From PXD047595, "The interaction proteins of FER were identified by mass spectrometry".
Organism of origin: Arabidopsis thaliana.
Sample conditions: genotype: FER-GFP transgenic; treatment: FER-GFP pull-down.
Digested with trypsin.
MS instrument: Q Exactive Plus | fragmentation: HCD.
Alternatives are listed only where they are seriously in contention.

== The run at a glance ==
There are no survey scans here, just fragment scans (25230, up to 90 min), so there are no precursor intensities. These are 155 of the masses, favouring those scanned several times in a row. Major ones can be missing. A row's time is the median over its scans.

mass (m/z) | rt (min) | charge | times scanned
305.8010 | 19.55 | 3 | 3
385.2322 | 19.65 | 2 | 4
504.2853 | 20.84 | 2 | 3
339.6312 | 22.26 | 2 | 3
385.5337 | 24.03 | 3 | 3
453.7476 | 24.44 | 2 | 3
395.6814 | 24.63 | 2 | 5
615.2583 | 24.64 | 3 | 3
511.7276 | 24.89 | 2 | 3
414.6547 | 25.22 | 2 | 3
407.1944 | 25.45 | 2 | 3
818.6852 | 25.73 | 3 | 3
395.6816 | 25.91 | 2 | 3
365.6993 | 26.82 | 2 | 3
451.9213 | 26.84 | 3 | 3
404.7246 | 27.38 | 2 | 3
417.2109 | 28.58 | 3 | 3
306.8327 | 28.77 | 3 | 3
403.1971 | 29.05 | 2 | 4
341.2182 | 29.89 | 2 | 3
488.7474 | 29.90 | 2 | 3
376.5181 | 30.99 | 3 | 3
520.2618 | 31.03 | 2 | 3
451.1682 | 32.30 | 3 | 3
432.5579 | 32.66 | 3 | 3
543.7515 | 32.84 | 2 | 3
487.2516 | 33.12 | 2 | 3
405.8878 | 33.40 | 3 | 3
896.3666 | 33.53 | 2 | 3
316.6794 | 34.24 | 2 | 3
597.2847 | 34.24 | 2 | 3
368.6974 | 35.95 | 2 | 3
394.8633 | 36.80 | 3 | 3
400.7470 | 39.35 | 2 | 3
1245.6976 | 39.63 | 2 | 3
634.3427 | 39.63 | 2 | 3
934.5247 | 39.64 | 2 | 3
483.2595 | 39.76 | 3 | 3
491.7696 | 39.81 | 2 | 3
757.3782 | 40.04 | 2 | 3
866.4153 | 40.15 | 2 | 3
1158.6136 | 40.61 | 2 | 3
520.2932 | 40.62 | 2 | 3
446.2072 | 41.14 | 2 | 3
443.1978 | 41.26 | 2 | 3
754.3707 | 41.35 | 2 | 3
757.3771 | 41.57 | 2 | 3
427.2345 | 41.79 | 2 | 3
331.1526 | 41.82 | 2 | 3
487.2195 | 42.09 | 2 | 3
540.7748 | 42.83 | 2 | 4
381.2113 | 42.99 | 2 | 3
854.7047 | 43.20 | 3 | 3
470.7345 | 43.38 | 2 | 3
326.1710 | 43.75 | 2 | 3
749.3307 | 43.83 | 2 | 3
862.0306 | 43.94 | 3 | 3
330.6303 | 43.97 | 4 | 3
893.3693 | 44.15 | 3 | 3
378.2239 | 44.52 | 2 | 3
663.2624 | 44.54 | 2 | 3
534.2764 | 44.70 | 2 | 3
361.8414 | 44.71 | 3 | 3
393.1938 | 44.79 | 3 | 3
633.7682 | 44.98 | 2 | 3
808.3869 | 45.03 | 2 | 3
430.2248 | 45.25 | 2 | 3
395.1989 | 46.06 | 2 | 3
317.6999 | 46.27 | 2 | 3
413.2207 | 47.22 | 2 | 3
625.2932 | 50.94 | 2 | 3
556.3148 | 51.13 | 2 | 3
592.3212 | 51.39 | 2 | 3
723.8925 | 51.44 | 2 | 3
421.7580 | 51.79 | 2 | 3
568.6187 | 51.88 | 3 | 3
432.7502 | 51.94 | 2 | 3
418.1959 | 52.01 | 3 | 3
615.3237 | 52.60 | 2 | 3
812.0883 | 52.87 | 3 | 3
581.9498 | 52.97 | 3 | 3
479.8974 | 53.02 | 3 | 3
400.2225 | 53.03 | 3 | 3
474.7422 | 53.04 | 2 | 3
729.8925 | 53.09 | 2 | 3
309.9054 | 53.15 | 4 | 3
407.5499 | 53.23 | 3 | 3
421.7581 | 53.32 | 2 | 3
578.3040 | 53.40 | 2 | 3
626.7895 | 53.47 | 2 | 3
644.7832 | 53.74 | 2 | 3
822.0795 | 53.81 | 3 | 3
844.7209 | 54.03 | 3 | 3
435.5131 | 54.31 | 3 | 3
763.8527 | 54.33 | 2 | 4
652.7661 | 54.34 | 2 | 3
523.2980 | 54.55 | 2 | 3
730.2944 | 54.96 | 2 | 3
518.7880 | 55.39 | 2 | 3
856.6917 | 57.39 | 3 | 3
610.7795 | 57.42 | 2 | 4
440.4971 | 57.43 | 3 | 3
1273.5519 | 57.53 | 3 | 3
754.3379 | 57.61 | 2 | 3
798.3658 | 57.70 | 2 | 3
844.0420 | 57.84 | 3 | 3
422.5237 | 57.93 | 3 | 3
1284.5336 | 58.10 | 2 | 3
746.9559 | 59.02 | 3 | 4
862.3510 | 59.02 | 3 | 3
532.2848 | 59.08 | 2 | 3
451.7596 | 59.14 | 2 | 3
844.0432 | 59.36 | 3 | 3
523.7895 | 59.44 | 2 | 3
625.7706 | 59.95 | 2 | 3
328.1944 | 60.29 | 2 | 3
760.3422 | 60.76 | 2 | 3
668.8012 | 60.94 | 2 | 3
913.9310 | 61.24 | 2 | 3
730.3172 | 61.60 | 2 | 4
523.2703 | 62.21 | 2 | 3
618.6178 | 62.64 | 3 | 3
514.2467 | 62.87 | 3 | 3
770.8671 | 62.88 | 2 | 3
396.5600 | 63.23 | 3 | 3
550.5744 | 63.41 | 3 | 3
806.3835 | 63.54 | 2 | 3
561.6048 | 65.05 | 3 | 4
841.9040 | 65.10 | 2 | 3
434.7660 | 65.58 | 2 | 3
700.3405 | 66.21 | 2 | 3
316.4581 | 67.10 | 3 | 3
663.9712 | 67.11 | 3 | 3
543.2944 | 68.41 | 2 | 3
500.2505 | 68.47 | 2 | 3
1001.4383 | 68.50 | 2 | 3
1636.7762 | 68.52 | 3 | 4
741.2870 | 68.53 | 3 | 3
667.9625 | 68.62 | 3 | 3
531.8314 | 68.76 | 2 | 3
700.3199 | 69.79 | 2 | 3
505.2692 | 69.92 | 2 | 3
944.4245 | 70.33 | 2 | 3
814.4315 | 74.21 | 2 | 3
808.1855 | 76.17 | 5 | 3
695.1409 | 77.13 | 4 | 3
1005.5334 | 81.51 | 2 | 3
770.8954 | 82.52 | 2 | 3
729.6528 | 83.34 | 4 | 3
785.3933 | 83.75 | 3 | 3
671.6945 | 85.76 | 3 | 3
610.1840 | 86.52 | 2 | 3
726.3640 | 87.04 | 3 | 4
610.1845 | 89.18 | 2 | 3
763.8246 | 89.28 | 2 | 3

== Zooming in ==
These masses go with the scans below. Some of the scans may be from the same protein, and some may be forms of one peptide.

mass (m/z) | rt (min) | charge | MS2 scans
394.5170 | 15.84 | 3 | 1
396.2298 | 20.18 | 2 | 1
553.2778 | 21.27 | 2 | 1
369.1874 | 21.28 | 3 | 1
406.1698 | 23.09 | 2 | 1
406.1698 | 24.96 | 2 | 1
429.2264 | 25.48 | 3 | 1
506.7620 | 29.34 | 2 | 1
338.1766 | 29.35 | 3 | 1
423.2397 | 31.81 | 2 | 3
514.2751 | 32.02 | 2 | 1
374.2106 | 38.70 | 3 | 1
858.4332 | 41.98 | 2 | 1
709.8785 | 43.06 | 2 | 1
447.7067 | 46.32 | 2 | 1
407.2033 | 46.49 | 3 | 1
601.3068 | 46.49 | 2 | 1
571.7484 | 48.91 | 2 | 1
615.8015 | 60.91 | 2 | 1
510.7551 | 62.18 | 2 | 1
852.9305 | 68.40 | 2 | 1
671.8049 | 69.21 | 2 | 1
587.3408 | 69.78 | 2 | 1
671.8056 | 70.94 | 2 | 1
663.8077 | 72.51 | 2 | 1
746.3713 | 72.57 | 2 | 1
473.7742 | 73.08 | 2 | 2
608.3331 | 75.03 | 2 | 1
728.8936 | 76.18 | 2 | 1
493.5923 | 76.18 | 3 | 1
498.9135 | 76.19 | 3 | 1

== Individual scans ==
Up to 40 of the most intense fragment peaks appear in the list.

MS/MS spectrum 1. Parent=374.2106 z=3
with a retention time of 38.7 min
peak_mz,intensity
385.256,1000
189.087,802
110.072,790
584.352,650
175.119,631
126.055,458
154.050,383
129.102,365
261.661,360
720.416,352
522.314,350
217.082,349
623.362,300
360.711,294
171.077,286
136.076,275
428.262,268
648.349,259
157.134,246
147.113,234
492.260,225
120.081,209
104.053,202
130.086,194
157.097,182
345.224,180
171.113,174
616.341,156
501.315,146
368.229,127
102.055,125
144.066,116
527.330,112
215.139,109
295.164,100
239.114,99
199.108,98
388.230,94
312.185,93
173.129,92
Suggested sequence: SELAPTHPIR
How sure: 90%
Source protein: 14-3-3-like protein GF14 chi (GRF1, P42643)
Annotated peaks:
175.119,y1+
385.256,y3+
522.314,y4+
261.661,y4++
623.362,y5+
312.185,y5++
720.416,y6+
360.711,y6++
217.082,b2+
368.229,y3-NH3+
189.087,a2+
171.113,internal-PT-CO
199.108,internal-PT
239.114,internal-TH
102.055,immonium E
110.072,immonium H

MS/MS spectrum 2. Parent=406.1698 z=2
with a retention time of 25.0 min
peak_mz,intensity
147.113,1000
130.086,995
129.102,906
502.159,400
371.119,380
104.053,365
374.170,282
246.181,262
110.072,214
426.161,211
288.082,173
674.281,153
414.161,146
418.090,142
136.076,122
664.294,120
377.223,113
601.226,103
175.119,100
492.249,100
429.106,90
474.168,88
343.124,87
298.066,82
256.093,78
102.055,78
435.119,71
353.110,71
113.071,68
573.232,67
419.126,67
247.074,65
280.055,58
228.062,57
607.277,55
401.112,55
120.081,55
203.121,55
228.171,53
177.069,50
Suggested sequence: M(ox)GDDMVK
How sure: 99%
Source protein: Glyceraldehyde-3-phosphate dehydrogenase GAPA1, chloroplastic (GAPA1, P25856) (or a close relative)
Annotated peaks:
147.113,y1+
246.181,y2+
377.223,y3+
492.249,y4+
607.277,y5+
664.294,y6+
435.119,b4+
129.102,y1-H2O+
130.086,y1-NH3+
228.171,y2-H2O+
256.093,b3-CH4SO+
371.119,b4-CH4SO+
502.159,b5-CH4SO+
601.226,b6-CH4SO+
177.069,a2+
374.170,prec-CH4SO++
247.074,internal-DM
288.082,internal-GDD
419.126,internal-GDDM
104.053,immonium M

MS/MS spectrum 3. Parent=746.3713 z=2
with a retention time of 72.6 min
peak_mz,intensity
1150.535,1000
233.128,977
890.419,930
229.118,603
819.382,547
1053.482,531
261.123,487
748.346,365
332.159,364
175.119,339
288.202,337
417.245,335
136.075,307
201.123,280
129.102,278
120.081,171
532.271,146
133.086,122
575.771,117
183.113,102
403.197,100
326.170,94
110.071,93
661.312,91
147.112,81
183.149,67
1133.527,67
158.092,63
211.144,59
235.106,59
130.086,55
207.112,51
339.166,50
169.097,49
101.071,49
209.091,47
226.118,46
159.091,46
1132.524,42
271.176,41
Suggested sequence: IDIPYAASEDELR
How sure: 99%
Source protein: Small COPII coat GTPase SAR1A (SAR1A, O04834) (or a close relative)
Annotated peaks:
175.119,y1+
288.202,y2+
417.245,y3+
532.271,y4+
661.312,y5+
748.346,y6+
819.382,y7+
890.419,y8+
1053.482,y9+
1150.535,y10+
575.771,y10++
229.118,b2+
158.092,y1-NH3+
271.176,y2-NH3+
1132.524,y10-H2O+
201.123,a2+
183.149,internal-IP-CO
207.112,internal-YA-CO
211.144,internal-IP
233.128,internal-PY-CO
235.106,internal-YA
261.123,internal-PY
326.170,internal-DIP
332.159,internal-PYA
403.197,internal-PYAA
136.075,immonium Y

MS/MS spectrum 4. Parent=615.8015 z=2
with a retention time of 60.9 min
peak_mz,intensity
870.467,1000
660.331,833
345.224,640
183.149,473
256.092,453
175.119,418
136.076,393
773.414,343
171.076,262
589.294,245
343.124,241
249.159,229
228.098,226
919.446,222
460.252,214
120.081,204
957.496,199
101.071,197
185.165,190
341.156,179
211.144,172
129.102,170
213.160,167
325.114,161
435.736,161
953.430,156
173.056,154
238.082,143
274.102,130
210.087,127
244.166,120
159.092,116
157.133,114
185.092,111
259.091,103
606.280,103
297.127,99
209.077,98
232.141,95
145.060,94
Suggested sequence: DGTSPIAEDIGR
How sure: 99%
Source protein: Probable mitochondrial-processing peptidase subunit beta, mitochondrial (MPPbeta, Q42290)
Annotated peaks:
175.119,y1+
232.141,y2+
345.224,y3+
460.252,y4+
589.294,y5+
660.331,y6+
773.414,y7+
870.467,y8+
435.736,y8++
957.496,y9+
173.056,b2+
274.102,b3+
256.092,b3-H2O+
343.124,b4-H2O+
145.060,a2+
183.149,internal-PI-CO
185.092,internal-SP
211.144,internal-PI

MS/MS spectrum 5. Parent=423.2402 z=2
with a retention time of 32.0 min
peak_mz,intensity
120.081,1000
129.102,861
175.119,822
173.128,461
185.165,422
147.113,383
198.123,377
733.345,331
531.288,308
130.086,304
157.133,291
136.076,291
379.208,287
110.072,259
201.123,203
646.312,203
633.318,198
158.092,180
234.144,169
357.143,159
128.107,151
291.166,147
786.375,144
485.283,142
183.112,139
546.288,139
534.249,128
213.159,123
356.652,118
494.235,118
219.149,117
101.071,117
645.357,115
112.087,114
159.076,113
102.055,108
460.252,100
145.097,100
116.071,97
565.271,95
Suggested sequence: LVVGADGSK
How sure: 99%
Source protein: Ubiquinone biosynthesis monooxygenase COQ6, mitochondrial (COQ6, A0A5S9XFA2)
Annotated peaks:
147.113,y1+
234.144,y2+
291.166,y3+
534.249,y6+
633.318,y7+
213.159,b2+
129.102,y1-H2O+
130.086,y1-NH3+
185.165,a2+

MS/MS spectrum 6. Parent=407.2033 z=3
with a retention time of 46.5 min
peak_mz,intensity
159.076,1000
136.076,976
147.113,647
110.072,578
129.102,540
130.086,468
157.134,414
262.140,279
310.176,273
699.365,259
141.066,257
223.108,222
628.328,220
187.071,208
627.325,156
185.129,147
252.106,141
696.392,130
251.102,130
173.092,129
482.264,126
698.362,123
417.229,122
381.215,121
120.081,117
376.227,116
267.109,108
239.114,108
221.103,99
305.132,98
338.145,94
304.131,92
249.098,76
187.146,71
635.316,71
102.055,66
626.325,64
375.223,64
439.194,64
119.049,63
Suggested sequence: DAAEHTLTAYK
How sure: 99%
Source protein: 14-3-3-like protein GF14 chi (GRF1, P42643) (or a close relative)
Annotated peaks:
147.113,y1+
310.176,y2+
381.215,y3+
482.264,y4+
696.392,y6+
417.229,y7++
187.071,b2+
129.102,y1-H2O+
130.086,y1-NH3+
304.131,b6-H2O++
159.076,a2+
173.092,internal-TA
221.103,internal-HT-H2O
239.114,internal-HT
249.098,internal-EH-H2O
267.109,internal-EH
338.145,internal-AEH
439.194,internal-AEHT
102.055,immonium E
110.072,immonium H
136.076,immonium Y

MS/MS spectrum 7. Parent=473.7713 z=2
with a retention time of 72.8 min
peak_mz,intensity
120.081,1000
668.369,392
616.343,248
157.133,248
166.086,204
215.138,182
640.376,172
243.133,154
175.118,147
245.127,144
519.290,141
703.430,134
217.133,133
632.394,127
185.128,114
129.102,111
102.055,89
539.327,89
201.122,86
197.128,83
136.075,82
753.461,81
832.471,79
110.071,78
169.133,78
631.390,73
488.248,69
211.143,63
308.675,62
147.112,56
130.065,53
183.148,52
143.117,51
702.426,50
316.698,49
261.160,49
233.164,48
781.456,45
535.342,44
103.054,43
Suggested sequence: RIPTAELF
How sure: 45%
Source protein: Probable mitochondrial-processing peptidase subunit beta, mitochondrial (MPPbeta, Q42290), if the peptide is right
Annotated peaks:
166.086,y1+
539.327,b5+
668.369,b6+
781.456,b7+
261.160,b5-H2O++
640.376,a6+
753.461,a7+
102.055,immonium E
120.081,immonium F

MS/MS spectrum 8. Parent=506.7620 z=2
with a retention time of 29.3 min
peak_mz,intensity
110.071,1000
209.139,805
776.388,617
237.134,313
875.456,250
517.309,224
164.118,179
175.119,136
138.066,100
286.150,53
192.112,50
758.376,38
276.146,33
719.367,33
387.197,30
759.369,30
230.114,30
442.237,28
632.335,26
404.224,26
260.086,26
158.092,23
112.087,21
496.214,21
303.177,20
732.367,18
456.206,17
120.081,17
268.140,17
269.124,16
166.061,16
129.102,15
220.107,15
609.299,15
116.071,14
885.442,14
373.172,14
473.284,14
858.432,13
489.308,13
Suggested sequence: HVGSDLTQR
How sure: 99%
Source protein: Probable mitochondrial-processing peptidase subunit beta, mitochondrial (MPPbeta, Q42290)
Annotated peaks:
175.119,y1+
303.177,y2+
404.224,y3+
517.309,y4+
632.335,y5+
719.367,y6+
776.388,y7+
875.456,y8+
237.134,b2+
496.214,b5+
609.299,b6+
158.092,y1-NH3+
286.150,y2-NH3+
387.197,y3-NH3+
758.376,y7-H2O+
759.369,y7-NH3+
858.432,y8-NH3+
276.146,b3-H2O+
209.139,a2+
230.114,internal-TQ
260.086,internal-GSD
373.172,internal-GSDL
110.071,immonium H
112.087,immonium R-NH3

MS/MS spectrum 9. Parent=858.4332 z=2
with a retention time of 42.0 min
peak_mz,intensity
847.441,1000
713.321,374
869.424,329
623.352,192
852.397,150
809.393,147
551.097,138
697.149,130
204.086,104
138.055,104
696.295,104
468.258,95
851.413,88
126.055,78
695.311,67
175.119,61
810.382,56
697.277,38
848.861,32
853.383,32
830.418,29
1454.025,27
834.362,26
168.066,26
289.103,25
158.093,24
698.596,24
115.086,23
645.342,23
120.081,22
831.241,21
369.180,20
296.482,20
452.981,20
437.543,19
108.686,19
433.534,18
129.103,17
Suggested sequence: no peptide assigned

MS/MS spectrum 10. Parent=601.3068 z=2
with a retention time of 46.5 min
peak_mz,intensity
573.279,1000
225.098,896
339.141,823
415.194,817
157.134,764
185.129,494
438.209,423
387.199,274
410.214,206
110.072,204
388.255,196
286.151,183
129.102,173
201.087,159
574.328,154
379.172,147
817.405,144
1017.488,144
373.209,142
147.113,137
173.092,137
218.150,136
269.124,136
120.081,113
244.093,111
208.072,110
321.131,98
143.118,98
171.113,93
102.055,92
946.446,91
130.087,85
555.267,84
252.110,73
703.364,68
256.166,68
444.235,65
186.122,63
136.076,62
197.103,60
Suggested sequence: ALAENEGEGIAK
How sure: 50%
Other candidates: ALAENEGEGLAK 50%
Source protein: Dihydrolipoyl dehydrogenase 2, chloroplastic (LPD2, F4JLP5) (or a close relative)
Annotated peaks for the leading candidate:
147.113,y1+
218.150,y2+
388.255,y4+
703.364,y7+
817.405,y8+
946.446,y9+
1017.488,y10+
185.129,b2+
256.166,b3+
129.102,y1-H2O+
130.087,y1-NH3+
157.134,a2+
244.093,internal-GEG
102.055,immonium E

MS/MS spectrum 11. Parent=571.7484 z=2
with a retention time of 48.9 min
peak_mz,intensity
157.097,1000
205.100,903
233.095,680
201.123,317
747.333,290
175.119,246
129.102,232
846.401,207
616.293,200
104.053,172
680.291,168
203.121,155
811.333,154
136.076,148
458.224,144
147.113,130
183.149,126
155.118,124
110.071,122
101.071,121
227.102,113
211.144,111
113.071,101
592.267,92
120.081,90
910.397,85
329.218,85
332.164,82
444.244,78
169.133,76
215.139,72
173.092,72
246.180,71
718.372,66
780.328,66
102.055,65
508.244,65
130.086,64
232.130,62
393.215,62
Suggested sequence: TMVMGDDM(ox)VK
How sure: 99%
Source protein: Glyceraldehyde-3-phosphate dehydrogenase GAPA1, chloroplastic (GAPA1, P25856) (or a close relative)
Annotated peaks:
147.113,y1+
246.180,y2+
393.215,y3+
508.244,y4+
680.291,y6+
811.333,y7+
910.397,y8+
233.095,b2+
332.164,b3+
129.102,y1-H2O+
130.086,y1-NH3+
329.218,y3-CH4SO+
444.244,y4-CH4SO+
616.293,y6-CH4SO+
747.333,y7-CH4SO+
846.401,y8-CH4SO+
205.100,a2+
104.053,immonium M

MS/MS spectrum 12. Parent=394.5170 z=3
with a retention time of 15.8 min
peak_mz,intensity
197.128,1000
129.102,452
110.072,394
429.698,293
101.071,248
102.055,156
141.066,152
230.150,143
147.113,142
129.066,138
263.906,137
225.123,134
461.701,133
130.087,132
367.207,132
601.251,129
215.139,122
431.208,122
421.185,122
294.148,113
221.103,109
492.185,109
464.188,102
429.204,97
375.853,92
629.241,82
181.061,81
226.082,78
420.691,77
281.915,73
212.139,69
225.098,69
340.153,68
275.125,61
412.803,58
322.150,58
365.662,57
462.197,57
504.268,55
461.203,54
Suggested sequence: ELQNEHHM(ox)K
How sure: 70%
Source protein: Dihydrolipoyl dehydrogenase 2, chloroplastic (LPD2, F4JLP5) (or a close relative), if the peptide is right
Annotated peaks:
147.113,y1+
294.148,y2+
431.208,y3+
129.102,y1-H2O+
130.087,y1-NH3+
230.150,y2-CH4SO+
367.207,y3-CH4SO+
504.268,y4-CH4SO+
340.153,y5-H2O++
461.203,y7-H2O++
461.701,y7-NH3++
225.123,b2-H2O+
102.055,a1+
215.139,a2+
101.071,immonium Q
110.072,immonium H

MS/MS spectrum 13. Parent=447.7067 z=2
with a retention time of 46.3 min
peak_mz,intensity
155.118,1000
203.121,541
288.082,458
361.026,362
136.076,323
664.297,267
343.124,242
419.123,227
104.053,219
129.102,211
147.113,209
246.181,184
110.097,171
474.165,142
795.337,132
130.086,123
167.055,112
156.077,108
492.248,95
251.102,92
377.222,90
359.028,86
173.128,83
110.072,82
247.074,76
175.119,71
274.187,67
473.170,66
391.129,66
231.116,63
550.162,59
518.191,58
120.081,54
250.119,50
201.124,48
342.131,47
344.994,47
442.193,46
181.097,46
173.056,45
Against scan 2, this peptide measures about 83.07 Da heavier. Recurring here: that scan's y1+, y2+, y3+, y4+ and y6+. Moved by the same mass: scan 2's b4+ to 518.191 (b5+ here).
Suggested sequence: VMGDDMVK
How sure: 99%
Source protein: Glyceraldehyde-3-phosphate dehydrogenase GAPA1, chloroplastic (GAPA1, P25856) (or a close relative)
Annotated peaks:
147.113,y1+
246.181,y2+
377.222,y3+
492.248,y4+
664.297,y6+
795.337,y7+
231.116,b2+
518.191,b5+
129.102,y1-H2O+
130.086,y1-NH3+
203.121,a2+
288.082,internal-GDD
419.123,internal-MGDD
104.053,immonium M

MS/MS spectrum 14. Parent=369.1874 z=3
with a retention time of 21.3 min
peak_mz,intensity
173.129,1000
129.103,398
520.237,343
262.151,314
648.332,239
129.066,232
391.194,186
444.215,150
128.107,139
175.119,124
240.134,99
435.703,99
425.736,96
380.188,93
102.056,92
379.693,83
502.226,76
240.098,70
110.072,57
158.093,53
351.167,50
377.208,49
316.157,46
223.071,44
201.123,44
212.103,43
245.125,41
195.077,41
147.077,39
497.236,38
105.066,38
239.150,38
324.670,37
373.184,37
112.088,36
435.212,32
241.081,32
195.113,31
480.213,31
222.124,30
Suggested sequence: SIEQKEESR
How sure: 99%
Source protein: 14-3-3-like protein GF14 chi (GRF1, P42643) (or a close relative)
Annotated peaks:
175.119,y1+
262.151,y2+
391.194,y3+
520.237,y4+
648.332,y5+
324.670,y5++
201.123,b2+
158.093,y1-NH3+
245.125,y2-NH3+
373.184,y3-H2O+
502.226,y4-H2O+
316.157,y5-NH3++
379.693,y6-H2O++
380.188,y6-NH3++
444.215,y7-H2O++
173.129,a2+
102.056,immonium E
112.088,immonium R-NH3

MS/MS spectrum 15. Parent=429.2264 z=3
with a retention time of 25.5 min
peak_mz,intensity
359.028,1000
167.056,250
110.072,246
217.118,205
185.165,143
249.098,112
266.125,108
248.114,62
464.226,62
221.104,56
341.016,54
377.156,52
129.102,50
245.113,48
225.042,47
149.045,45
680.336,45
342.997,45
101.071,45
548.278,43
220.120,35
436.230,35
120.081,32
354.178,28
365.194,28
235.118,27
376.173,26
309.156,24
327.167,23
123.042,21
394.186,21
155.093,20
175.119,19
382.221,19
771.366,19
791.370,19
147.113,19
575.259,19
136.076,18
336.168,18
Suggested sequence: LVQHQPTQHPT
How sure: 80%
Source protein: Small COPII coat GTPase SAR1A (SAR1A, O04834) (or a close relative), if the peptide is right
Annotated peaks:
217.118,y2+
354.178,y3+
680.336,y6+
336.168,y3-H2O+
464.226,y4-H2O+
791.370,y7-NH3+
185.165,a2+
309.156,internal-QPT-H2O
327.167,internal-QPT
365.194,internal-VQH
394.186,internal-QHQ
101.071,immonium Q
110.072,immonium H

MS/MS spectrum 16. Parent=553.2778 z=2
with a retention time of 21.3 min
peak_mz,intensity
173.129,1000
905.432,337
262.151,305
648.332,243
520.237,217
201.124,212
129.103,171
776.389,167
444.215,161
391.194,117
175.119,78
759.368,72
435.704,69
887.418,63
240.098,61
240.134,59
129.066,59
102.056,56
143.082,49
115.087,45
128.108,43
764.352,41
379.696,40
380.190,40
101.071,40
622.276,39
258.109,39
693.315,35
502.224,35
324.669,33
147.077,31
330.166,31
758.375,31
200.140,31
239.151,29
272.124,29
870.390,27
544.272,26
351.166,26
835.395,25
The same neutral mass as scan 14, in a different charge state and at about the same time. Shared peaks include scan 14's b2+, y1+, y2+, y3+, y4+, y5+ and y5++.
Suggested sequence: SIEQKEESR
How sure: 99%
Source protein: 14-3-3-like protein GF14 chi (GRF1, P42643) (or a close relative)
Annotated peaks:
175.119,y1+
262.151,y2+
391.194,y3+
520.237,y4+
648.332,y5+
324.669,y5++
776.389,y6+
905.432,y7+
201.124,b2+
330.166,b3+
502.224,y4-H2O+
758.375,y6-H2O+
759.368,y6-NH3+
379.696,y6-H2O++
887.418,y7-H2O+
444.215,y7-H2O++
173.129,a2+
544.272,prec-H2O++
240.098,internal-EQ-H2O
258.109,internal-EQ
101.071,immonium Q
102.056,immonium E

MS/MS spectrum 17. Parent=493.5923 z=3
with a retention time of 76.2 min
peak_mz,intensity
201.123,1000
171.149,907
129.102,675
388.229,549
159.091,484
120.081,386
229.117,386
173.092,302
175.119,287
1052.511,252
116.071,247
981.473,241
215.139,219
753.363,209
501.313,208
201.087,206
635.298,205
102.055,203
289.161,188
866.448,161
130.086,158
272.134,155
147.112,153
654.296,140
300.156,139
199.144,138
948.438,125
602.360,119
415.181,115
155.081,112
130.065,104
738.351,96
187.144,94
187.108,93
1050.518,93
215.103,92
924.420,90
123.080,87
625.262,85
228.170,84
Suggested sequence: unknown

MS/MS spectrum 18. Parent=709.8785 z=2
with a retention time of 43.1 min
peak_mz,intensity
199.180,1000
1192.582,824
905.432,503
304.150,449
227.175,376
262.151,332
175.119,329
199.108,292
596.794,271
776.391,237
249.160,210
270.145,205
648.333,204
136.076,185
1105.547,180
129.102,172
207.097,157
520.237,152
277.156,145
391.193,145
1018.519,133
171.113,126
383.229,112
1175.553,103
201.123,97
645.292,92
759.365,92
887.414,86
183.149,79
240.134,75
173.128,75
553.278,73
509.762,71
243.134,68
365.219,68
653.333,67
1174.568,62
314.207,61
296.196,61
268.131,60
Compared with scan 16, this peptide measures about 313.20 Da heavier. The peaks in common include scan 16's y1+, y2+, y3+, y4+, y5+, y6+ and y7+.
Suggested sequence: IISSIEQKEESR
How sure: 99%
Source protein: 14-3-3-like protein GF14 chi (GRF1, P42643) (or a close relative)
Annotated peaks:
175.119,y1+
262.151,y2+
391.193,y3+
520.237,y4+
648.333,y5+
776.391,y6+
905.432,y7+
1018.519,y8+
509.762,y8++
1105.547,y9+
553.278,y9++
1192.582,y10+
596.794,y10++
653.333,y11++
227.175,b2+
314.207,b3+
759.365,y6-NH3+
887.414,y7-H2O+
1174.568,y10-H2O+
1175.553,y10-NH3+
296.196,b3-H2O+
383.229,b4-H2O+
199.180,a2+
173.128,internal-IS-CO
201.123,internal-IS
243.134,internal-IE

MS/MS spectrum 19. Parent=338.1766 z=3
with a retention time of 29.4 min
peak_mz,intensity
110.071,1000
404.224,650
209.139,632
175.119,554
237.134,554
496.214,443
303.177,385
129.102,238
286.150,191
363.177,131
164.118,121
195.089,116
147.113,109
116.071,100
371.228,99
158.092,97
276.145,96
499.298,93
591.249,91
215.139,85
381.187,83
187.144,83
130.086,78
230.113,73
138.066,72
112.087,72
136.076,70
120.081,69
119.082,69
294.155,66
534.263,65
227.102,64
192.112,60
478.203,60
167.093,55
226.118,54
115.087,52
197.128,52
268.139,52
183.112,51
Same neutral mass as scan 8, at another charge and at about the same time. Recurring here: that scan's b2+, b5+, y1+, y2+ and y3+.
Suggested sequence: HVGSDLTQR
How sure: 99%
Source protein: Probable mitochondrial-processing peptidase subunit beta, mitochondrial (MPPbeta, Q42290)
Annotated peaks:
175.119,y1+
303.177,y2+
404.224,y3+
237.134,b2+
294.155,b3+
381.187,b4+
496.214,b5+
158.092,y1-NH3+
286.150,y2-NH3+
499.298,y4-H2O+
276.145,b3-H2O+
363.177,b4-H2O+
478.203,b5-H2O+
209.139,a2+
187.144,internal-LT-CO
197.128,internal-LT-H2O
215.139,internal-LT
230.113,internal-TQ
110.071,immonium H
112.087,immonium R-NH3

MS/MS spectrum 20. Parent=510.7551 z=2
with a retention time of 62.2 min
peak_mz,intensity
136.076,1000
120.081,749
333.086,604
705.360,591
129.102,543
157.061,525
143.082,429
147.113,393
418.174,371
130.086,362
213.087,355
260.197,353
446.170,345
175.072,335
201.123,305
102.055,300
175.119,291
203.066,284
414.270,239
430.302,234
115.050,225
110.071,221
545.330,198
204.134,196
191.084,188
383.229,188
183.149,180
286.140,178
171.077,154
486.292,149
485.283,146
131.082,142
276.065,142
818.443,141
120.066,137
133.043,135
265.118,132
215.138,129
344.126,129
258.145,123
Suggested sequence: SDIC(cam)DGILK
How sure: 99%
Source protein: 14-3-3-like protein GF14 chi (GRF1, P42643)
Annotated peaks:
147.113,y1+
260.197,y2+
430.302,y4+
545.330,y5+
705.360,y6+
818.443,y7+
203.066,b2+
129.102,y1-H2O+
130.086,y1-NH3+
175.072,a2+
286.140,internal-DGI
333.086,internal-C(cam)DG
446.170,internal-IC(cam)DG
133.043,immonium C(cam)

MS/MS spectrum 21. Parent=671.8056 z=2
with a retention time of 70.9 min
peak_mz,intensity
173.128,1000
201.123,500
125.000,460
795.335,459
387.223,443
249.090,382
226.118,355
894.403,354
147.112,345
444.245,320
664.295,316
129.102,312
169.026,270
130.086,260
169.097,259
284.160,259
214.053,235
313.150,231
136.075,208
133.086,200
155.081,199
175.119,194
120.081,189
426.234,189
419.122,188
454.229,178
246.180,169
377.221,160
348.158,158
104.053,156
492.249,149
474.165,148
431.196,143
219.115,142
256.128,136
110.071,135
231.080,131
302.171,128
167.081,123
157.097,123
Compared with scan 2, the neutral mass is about 531.27 Da heavier. Recurring here: that scan's y1+, y2+, y3+, y4+ and y6+.
Suggested sequence: SLTM(ox)VMGDDMVK
How sure: 99%
Source protein: Glyceraldehyde-3-phosphate dehydrogenase GAPA1, chloroplastic (GAPA1, P25856) (or a close relative)
Annotated peaks:
147.112,y1+
246.180,y2+
377.221,y3+
492.249,y4+
664.295,y6+
795.335,y7+
894.403,y8+
201.123,b2+
302.171,b3+
129.102,y1-H2O+
130.086,y1-NH3+
284.160,b3-H2O+
431.196,b4-H2O+
173.128,a2+
231.080,internal-TM(ox)-H2O
249.090,internal-TM(ox)
348.158,internal-TM(ox)V
419.122,internal-MGDD
104.053,immonium M

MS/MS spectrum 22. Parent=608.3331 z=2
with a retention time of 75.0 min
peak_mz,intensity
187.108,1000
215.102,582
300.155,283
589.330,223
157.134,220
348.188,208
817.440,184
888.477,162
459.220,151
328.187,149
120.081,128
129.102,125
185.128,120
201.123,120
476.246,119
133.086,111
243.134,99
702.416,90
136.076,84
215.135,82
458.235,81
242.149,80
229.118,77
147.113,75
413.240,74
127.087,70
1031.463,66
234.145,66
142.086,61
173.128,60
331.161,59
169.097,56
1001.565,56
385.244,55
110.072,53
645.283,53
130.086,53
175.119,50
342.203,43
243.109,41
Suggested sequence: DVLADILQNSK
How sure: 99%
Source protein: Probable mitochondrial-processing peptidase subunit beta, mitochondrial (MPPbeta, Q42290)
Annotated peaks:
147.113,y1+
234.145,y2+
348.188,y3+
476.246,y4+
589.330,y5+
702.416,y6+
817.440,y7+
888.477,y8+
1001.565,y9+
215.102,b2+
328.187,b3+
129.102,y1-H2O+
130.086,y1-NH3+
331.161,y3-NH3+
458.235,y4-H2O+
459.220,y4-NH3+
187.108,a2+
157.134,internal-LA-CO
185.128,internal-LA
201.123,internal-DI-CO
229.118,internal-DI
242.149,internal-LQ
243.109,internal-QN
300.155,internal-LAD
342.203,internal-DIL
413.240,internal-LADI

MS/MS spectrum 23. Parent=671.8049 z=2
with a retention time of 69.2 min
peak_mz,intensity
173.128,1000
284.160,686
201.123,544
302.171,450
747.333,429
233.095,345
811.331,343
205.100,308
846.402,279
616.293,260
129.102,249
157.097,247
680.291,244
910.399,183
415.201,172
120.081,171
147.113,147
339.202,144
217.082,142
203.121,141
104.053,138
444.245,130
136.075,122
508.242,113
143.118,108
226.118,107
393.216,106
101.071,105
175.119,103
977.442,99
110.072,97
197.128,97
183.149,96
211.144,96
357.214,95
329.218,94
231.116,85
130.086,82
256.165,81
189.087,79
Same precursor as scan 21, but 2 min earlier. A modification may sit on another residue here, which would move the fragments between the two sites. Shared peaks include scan 21's b2+, b3+ and y1+.
Suggested sequence: SLTMVMGDDM(ox)VK
How sure: 99%
Source protein: Glyceraldehyde-3-phosphate dehydrogenase GAPA1, chloroplastic (GAPA1, P25856) (or a close relative)
Annotated peaks:
147.113,y1+
393.216,y3+
508.242,y4+
680.291,y6+
811.331,y7+
910.399,y8+
201.123,b2+
302.171,b3+
129.102,y1-H2O+
130.086,y1-NH3+
329.218,y3-CH4SO+
444.245,y4-CH4SO+
616.293,y6-CH4SO+
747.333,y7-CH4SO+
846.402,y8-CH4SO+
977.442,y9-CH4SO+
284.160,b3-H2O+
415.201,b4-H2O+
173.128,a2+
203.121,internal-MV-CO
205.100,internal-TM-CO
231.116,internal-MV
233.095,internal-TM
104.053,immonium M

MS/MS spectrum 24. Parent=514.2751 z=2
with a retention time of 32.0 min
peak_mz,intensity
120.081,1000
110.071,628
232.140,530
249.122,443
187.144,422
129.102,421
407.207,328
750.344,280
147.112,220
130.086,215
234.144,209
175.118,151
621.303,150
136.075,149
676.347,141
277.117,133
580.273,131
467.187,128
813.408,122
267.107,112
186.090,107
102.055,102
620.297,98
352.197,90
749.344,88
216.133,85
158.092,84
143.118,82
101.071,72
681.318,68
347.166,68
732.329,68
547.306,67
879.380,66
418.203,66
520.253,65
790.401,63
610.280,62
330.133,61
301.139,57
Suggested sequence: TLHEEALSK
How sure: 99%
Source protein: NAD(P)H dehydrogenase (quinone) FQR1 (FQR1, Q9LSQ5)
Annotated peaks:
147.112,y1+
234.144,y2+
547.306,y5+
676.347,y6+
813.408,y7+
407.207,y7++
352.197,b3+
610.280,b5+
681.318,b6+
129.102,y1-H2O+
130.086,y1-NH3+
216.133,y2-H2O+
187.144,a2+
467.187,internal-HEEA
102.055,immonium E
110.071,immonium H

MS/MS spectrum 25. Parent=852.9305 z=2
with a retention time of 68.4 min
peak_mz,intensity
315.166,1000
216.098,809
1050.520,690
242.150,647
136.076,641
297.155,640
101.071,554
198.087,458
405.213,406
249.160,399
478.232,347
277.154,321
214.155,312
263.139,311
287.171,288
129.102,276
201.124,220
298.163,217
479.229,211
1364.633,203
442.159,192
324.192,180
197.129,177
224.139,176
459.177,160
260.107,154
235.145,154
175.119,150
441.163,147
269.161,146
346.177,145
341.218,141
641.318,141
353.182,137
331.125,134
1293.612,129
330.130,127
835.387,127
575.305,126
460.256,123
Suggested sequence: QLVANEPASFTGSEVR
How sure: 85%
Source protein: Probable mitochondrial-processing peptidase subunit beta, mitochondrial (MPPbeta, Q42290)
Annotated peaks:
175.119,y1+
1050.520,y10+
1293.612,y12+
1364.633,y13+
242.150,b2+
341.218,b3+
224.139,b2-H2O+
324.192,b3-NH3+
101.071,a1+
214.155,a2+

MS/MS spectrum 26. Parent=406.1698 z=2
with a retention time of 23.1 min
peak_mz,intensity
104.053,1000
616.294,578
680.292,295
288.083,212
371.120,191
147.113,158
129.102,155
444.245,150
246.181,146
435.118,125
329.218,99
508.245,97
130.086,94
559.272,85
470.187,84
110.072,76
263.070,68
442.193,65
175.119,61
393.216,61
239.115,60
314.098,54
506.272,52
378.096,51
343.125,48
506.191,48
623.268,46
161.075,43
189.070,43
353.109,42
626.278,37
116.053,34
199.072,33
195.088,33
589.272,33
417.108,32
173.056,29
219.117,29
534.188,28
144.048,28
Relative to scan 11, this peptide measures about 331.16 Da lighter. Recurring here: that scan's y1+, y2+, y3+, y4+ and y6+.
Suggested sequence: MGDDM(ox)VK
How sure: 99%
Source protein: Glyceraldehyde-3-phosphate dehydrogenase GAPA1, chloroplastic (GAPA1, P25856) (or a close relative)
Annotated peaks:
147.113,y1+
246.181,y2+
393.216,y3+
508.245,y4+
623.268,y5+
680.292,y6+
189.070,b2+
129.102,y1-H2O+
130.086,y1-NH3+
329.218,y3-CH4SO+
444.245,y4-CH4SO+
559.272,y5-CH4SO+
616.294,y6-CH4SO+
161.075,a2+
173.056,internal-GD
263.070,internal-DM(ox)
288.083,internal-GDD
378.096,internal-DDM(ox)
435.118,internal-GDDM(ox)
104.053,immonium M

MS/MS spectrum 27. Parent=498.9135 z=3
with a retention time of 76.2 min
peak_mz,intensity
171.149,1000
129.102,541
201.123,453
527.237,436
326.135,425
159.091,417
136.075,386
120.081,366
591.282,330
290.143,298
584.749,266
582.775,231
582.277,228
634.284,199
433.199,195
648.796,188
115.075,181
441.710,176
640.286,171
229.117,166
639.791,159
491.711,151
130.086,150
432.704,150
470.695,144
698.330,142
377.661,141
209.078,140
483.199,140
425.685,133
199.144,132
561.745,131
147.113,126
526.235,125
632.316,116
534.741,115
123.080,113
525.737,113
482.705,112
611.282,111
Suggested sequence: VVDLADIVANNWK and a calcium ion in place of two protons (+37.947 Da), position not fixed by the fragments
How sure: 90%
Source protein: Glyceraldehyde-3-phosphate dehydrogenase GAPA1, chloroplastic (GAPA1, P25856) (or a close relative)
Annotated peaks:
147.113,y1+
632.316,y5+
534.741,y9++
591.282,y10++
648.796,y11++
698.330,y12++
199.144,b2+
129.102,y1-H2O+
130.086,y1-NH3+
525.737,y9-H2O++
582.277,y10-H2O++
582.775,y10-NH3++
639.791,y11-H2O++
640.286,y11-NH3++
171.149,a2+
201.123,internal-DL-CO
229.117,internal-DL
159.091,immonium W
526.235,y9-H2O++ isotope

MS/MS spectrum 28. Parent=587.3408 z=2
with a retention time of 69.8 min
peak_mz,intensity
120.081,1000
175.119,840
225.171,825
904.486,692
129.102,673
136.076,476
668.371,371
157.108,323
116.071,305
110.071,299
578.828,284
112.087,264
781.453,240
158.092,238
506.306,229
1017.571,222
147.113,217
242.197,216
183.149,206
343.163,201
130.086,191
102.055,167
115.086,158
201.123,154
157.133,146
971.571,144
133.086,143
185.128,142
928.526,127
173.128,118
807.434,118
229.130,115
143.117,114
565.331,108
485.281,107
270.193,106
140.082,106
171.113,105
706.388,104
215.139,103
Suggested sequence: RIPTAELFAR
How sure: 99%
Source protein: Probable mitochondrial-processing peptidase subunit beta, mitochondrial (MPPbeta, Q42290)
Annotated peaks:
175.119,y1+
506.306,y4+
706.388,y6+
807.434,y7+
904.486,y8+
1017.571,y9+
270.193,b2+
668.371,b6+
781.453,b7+
928.526,b8+
157.108,y1-H2O+
158.092,y1-NH3+
229.130,y2-NH3+
242.197,a2+
578.828,prec-NH3++
102.055,immonium E
112.087,immonium R-NH3
120.081,immonium F

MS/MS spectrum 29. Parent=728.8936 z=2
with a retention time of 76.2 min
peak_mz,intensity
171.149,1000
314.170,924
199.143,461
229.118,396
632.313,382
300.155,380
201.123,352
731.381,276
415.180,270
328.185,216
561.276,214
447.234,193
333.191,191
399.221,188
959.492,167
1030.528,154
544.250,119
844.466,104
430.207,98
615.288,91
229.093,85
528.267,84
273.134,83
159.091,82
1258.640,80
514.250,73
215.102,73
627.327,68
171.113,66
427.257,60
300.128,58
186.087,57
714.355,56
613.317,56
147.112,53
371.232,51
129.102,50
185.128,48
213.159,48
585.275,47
Relative to scan 27, this peptide measures about 37.95 Da lighter. Shared peaks include scan 27's b2+, y1+ and y5+.
Suggested sequence: VVDLADIVANNWK
How sure: 99%
Source protein: Glyceraldehyde-3-phosphate dehydrogenase GAPA1, chloroplastic (GAPA1, P25856) (or a close relative)
Annotated peaks:
147.112,y1+
333.191,y2+
447.234,y3+
561.276,y4+
632.313,y5+
731.381,y6+
844.466,y7+
959.492,y8+
1030.528,y9+
1258.640,y11+
199.143,b2+
314.170,b3+
427.257,b4+
613.317,b6+
129.102,y1-H2O+
430.207,y3-NH3+
544.250,y4-NH3+
615.288,y5-NH3+
714.355,y6-NH3+
171.149,a2+
171.113,internal-VA
185.128,internal-LA
186.087,internal-AN
201.123,internal-DL-CO
213.159,internal-IV
215.102,internal-VD
229.093,internal-NN
229.118,internal-DL
300.128,internal-ANN
300.155,internal-DLA
328.185,internal-VDL
399.221,internal-VDLA
415.180,internal-DLAD
159.091,immonium W

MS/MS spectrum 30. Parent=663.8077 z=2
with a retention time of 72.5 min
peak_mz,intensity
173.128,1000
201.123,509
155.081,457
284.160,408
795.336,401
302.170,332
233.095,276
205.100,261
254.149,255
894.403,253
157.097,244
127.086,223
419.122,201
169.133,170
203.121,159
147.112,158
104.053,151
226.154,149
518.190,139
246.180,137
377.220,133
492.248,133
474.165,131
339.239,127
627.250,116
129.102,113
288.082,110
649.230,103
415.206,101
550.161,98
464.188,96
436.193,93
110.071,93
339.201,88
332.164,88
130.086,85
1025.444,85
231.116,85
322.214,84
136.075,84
Relative to scan 23, the neutral mass is about 15.99 Da lighter. Shared peaks include that scan's b2+, b3+ and y1+. Shifted by that mass: that scan's y3+ to 377.220, y4+ to 492.248, y7+ to 795.336, y8+ to 894.403.
Suggested sequence: SLTMVMGDDMVK
How sure: 99%
Source protein: Glyceraldehyde-3-phosphate dehydrogenase GAPA1, chloroplastic (GAPA1, P25856) (or a close relative)
Annotated peaks:
147.112,y1+
246.180,y2+
377.220,y3+
492.248,y4+
795.336,y7+
894.403,y8+
1025.444,y9+
201.123,b2+
302.170,b3+
129.102,y1-H2O+
130.086,y1-NH3+
284.160,b3-H2O+
173.128,a2+
203.121,internal-MV-CO
205.100,internal-TM-CO
231.116,internal-MV
233.095,internal-TM
288.082,internal-GDD
332.164,internal-TMV
419.122,internal-MGDD
104.053,immonium M

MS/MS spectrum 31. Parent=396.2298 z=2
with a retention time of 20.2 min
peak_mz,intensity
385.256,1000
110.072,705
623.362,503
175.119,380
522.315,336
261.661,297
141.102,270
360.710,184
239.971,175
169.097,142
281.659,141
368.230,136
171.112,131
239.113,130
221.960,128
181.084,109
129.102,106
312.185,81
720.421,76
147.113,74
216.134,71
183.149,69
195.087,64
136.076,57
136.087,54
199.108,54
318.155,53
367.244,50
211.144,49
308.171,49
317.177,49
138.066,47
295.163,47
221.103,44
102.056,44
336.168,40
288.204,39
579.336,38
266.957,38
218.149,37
Against scan 1, this peptide measures about 329.16 Da lighter. Recurring here: scan 1's y1+, y3+, y4+, y4++, y5+, y5++, y6+ and y6++.
Suggested sequence: APTHPIR
How sure: 99%
Source protein: 14-3-3-like protein GF14 chi (GRF1, P42643) (or a close relative)
Annotated peaks:
175.119,y1+
288.204,y2+
385.256,y3+
522.315,y4+
261.661,y4++
623.362,y5+
312.185,y5++
720.421,y6+
360.710,y6++
169.097,b2+
367.244,y3-H2O+
368.230,y3-NH3+
141.102,a2+
171.112,internal-PT-CO
183.149,internal-PI-CO
199.108,internal-PT
211.144,internal-PI
221.103,internal-TH-H2O
239.113,internal-TH
318.155,internal-PTH-H2O
336.168,internal-PTH
110.072,immonium H

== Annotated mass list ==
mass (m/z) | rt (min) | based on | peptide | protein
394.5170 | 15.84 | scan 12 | ELQNEHHM(ox)K (uncertain) | LPD2 (or a close relative), if the peptide is right
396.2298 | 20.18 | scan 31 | APTHPIR | GRF1 (or a close relative)
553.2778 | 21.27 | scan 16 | SIEQKEESR | GRF1 (or a close relative)
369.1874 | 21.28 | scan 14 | SIEQKEESR | GRF1 (or a close relative)
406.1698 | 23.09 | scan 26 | MGDDM(ox)VK | GAPA1 (or a close relative)
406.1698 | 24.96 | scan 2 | M(ox)GDDMVK | GAPA1 (or a close relative)
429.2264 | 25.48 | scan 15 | LVQHQPTQHPT (uncertain) | SAR1A (or a close relative), if the peptide is right
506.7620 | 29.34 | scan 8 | HVGSDLTQR | MPPbeta
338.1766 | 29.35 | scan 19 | HVGSDLTQR | MPPbeta
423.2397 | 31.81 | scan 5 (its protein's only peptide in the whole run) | LVVGADGSK | COQ6 (rests on one peptide)
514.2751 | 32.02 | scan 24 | TLHEEALSK | FQR1
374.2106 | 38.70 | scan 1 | SELAPTHPIR | GRF1
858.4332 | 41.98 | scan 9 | no label | -
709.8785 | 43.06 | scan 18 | IISSIEQKEESR | GRF1 (or a close relative)
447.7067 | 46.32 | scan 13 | VMGDDMVK | GAPA1 (or a close relative)
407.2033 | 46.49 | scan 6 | DAAEHTLTAYK | GRF1 (or a close relative)
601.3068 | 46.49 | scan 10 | ALAENEGEGIAK (I or L uncertain) | LPD2 (or a close relative)
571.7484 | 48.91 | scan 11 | TMVMGDDM(ox)VK | GAPA1 (or a close relative)
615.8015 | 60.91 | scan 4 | DGTSPIAEDIGR | MPPbeta
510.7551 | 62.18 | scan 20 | SDIC(cam)DGILK | GRF1
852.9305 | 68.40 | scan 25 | QLVANEPASFTGSEVR | MPPbeta
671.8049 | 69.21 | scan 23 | SLTMVMGDDM(ox)VK | GAPA1 (or a close relative)
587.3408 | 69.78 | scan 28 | RIPTAELFAR | MPPbeta
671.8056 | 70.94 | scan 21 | SLTM(ox)VMGDDMVK | GAPA1 (or a close relative)
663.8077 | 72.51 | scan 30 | SLTMVMGDDMVK | GAPA1 (or a close relative)
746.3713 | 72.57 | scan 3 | IDIPYAASEDELR | SAR1A (or a close relative)
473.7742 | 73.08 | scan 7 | RIPTAELF (only a guess) | MPPbeta, if the peptide is right
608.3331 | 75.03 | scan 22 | DVLADILQNSK | MPPbeta
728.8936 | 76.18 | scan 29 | VVDLADIVANNWK | GAPA1 (or a close relative)
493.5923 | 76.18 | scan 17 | no label | -
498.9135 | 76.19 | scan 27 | VVDLADIVANNWK plus a calcium ion in place of two protons (+37.947 Da), site not determined | GAPA1 (or a close relative)

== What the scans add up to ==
- Scans 1, 6, 14, 16, 18, 20 and 31: 6 peptides of 14-3-3-like protein GF14 chi (GRF1, P42643). These scans cover residues 70-81, 102-110, 151-161 and 169-178 of its 267 residues. 4 of the peptides could also come from a close relative.
- Scans 2, 11, 13, 21, 23, 26, 27, 29 and 30: 5 peptides of Glyceraldehyde-3-phosphate dehydrogenase GAPA1, chloroplastic (GAPA1, P25856). These scans cover residues 358-369 and 384-396 of its 396 residues. Each could also come from a close relative.
- Scans 4, 8, 19, 22, 25 and 28: 5 peptides of Probable mitochondrial-processing peptidase subunit beta, mitochondrial (MPPbeta, Q42290). These scans cover residues 195-205, 312-327, 374-382, 455-466 and 474-483 of its 531 residues. Scan 7 may belong here too.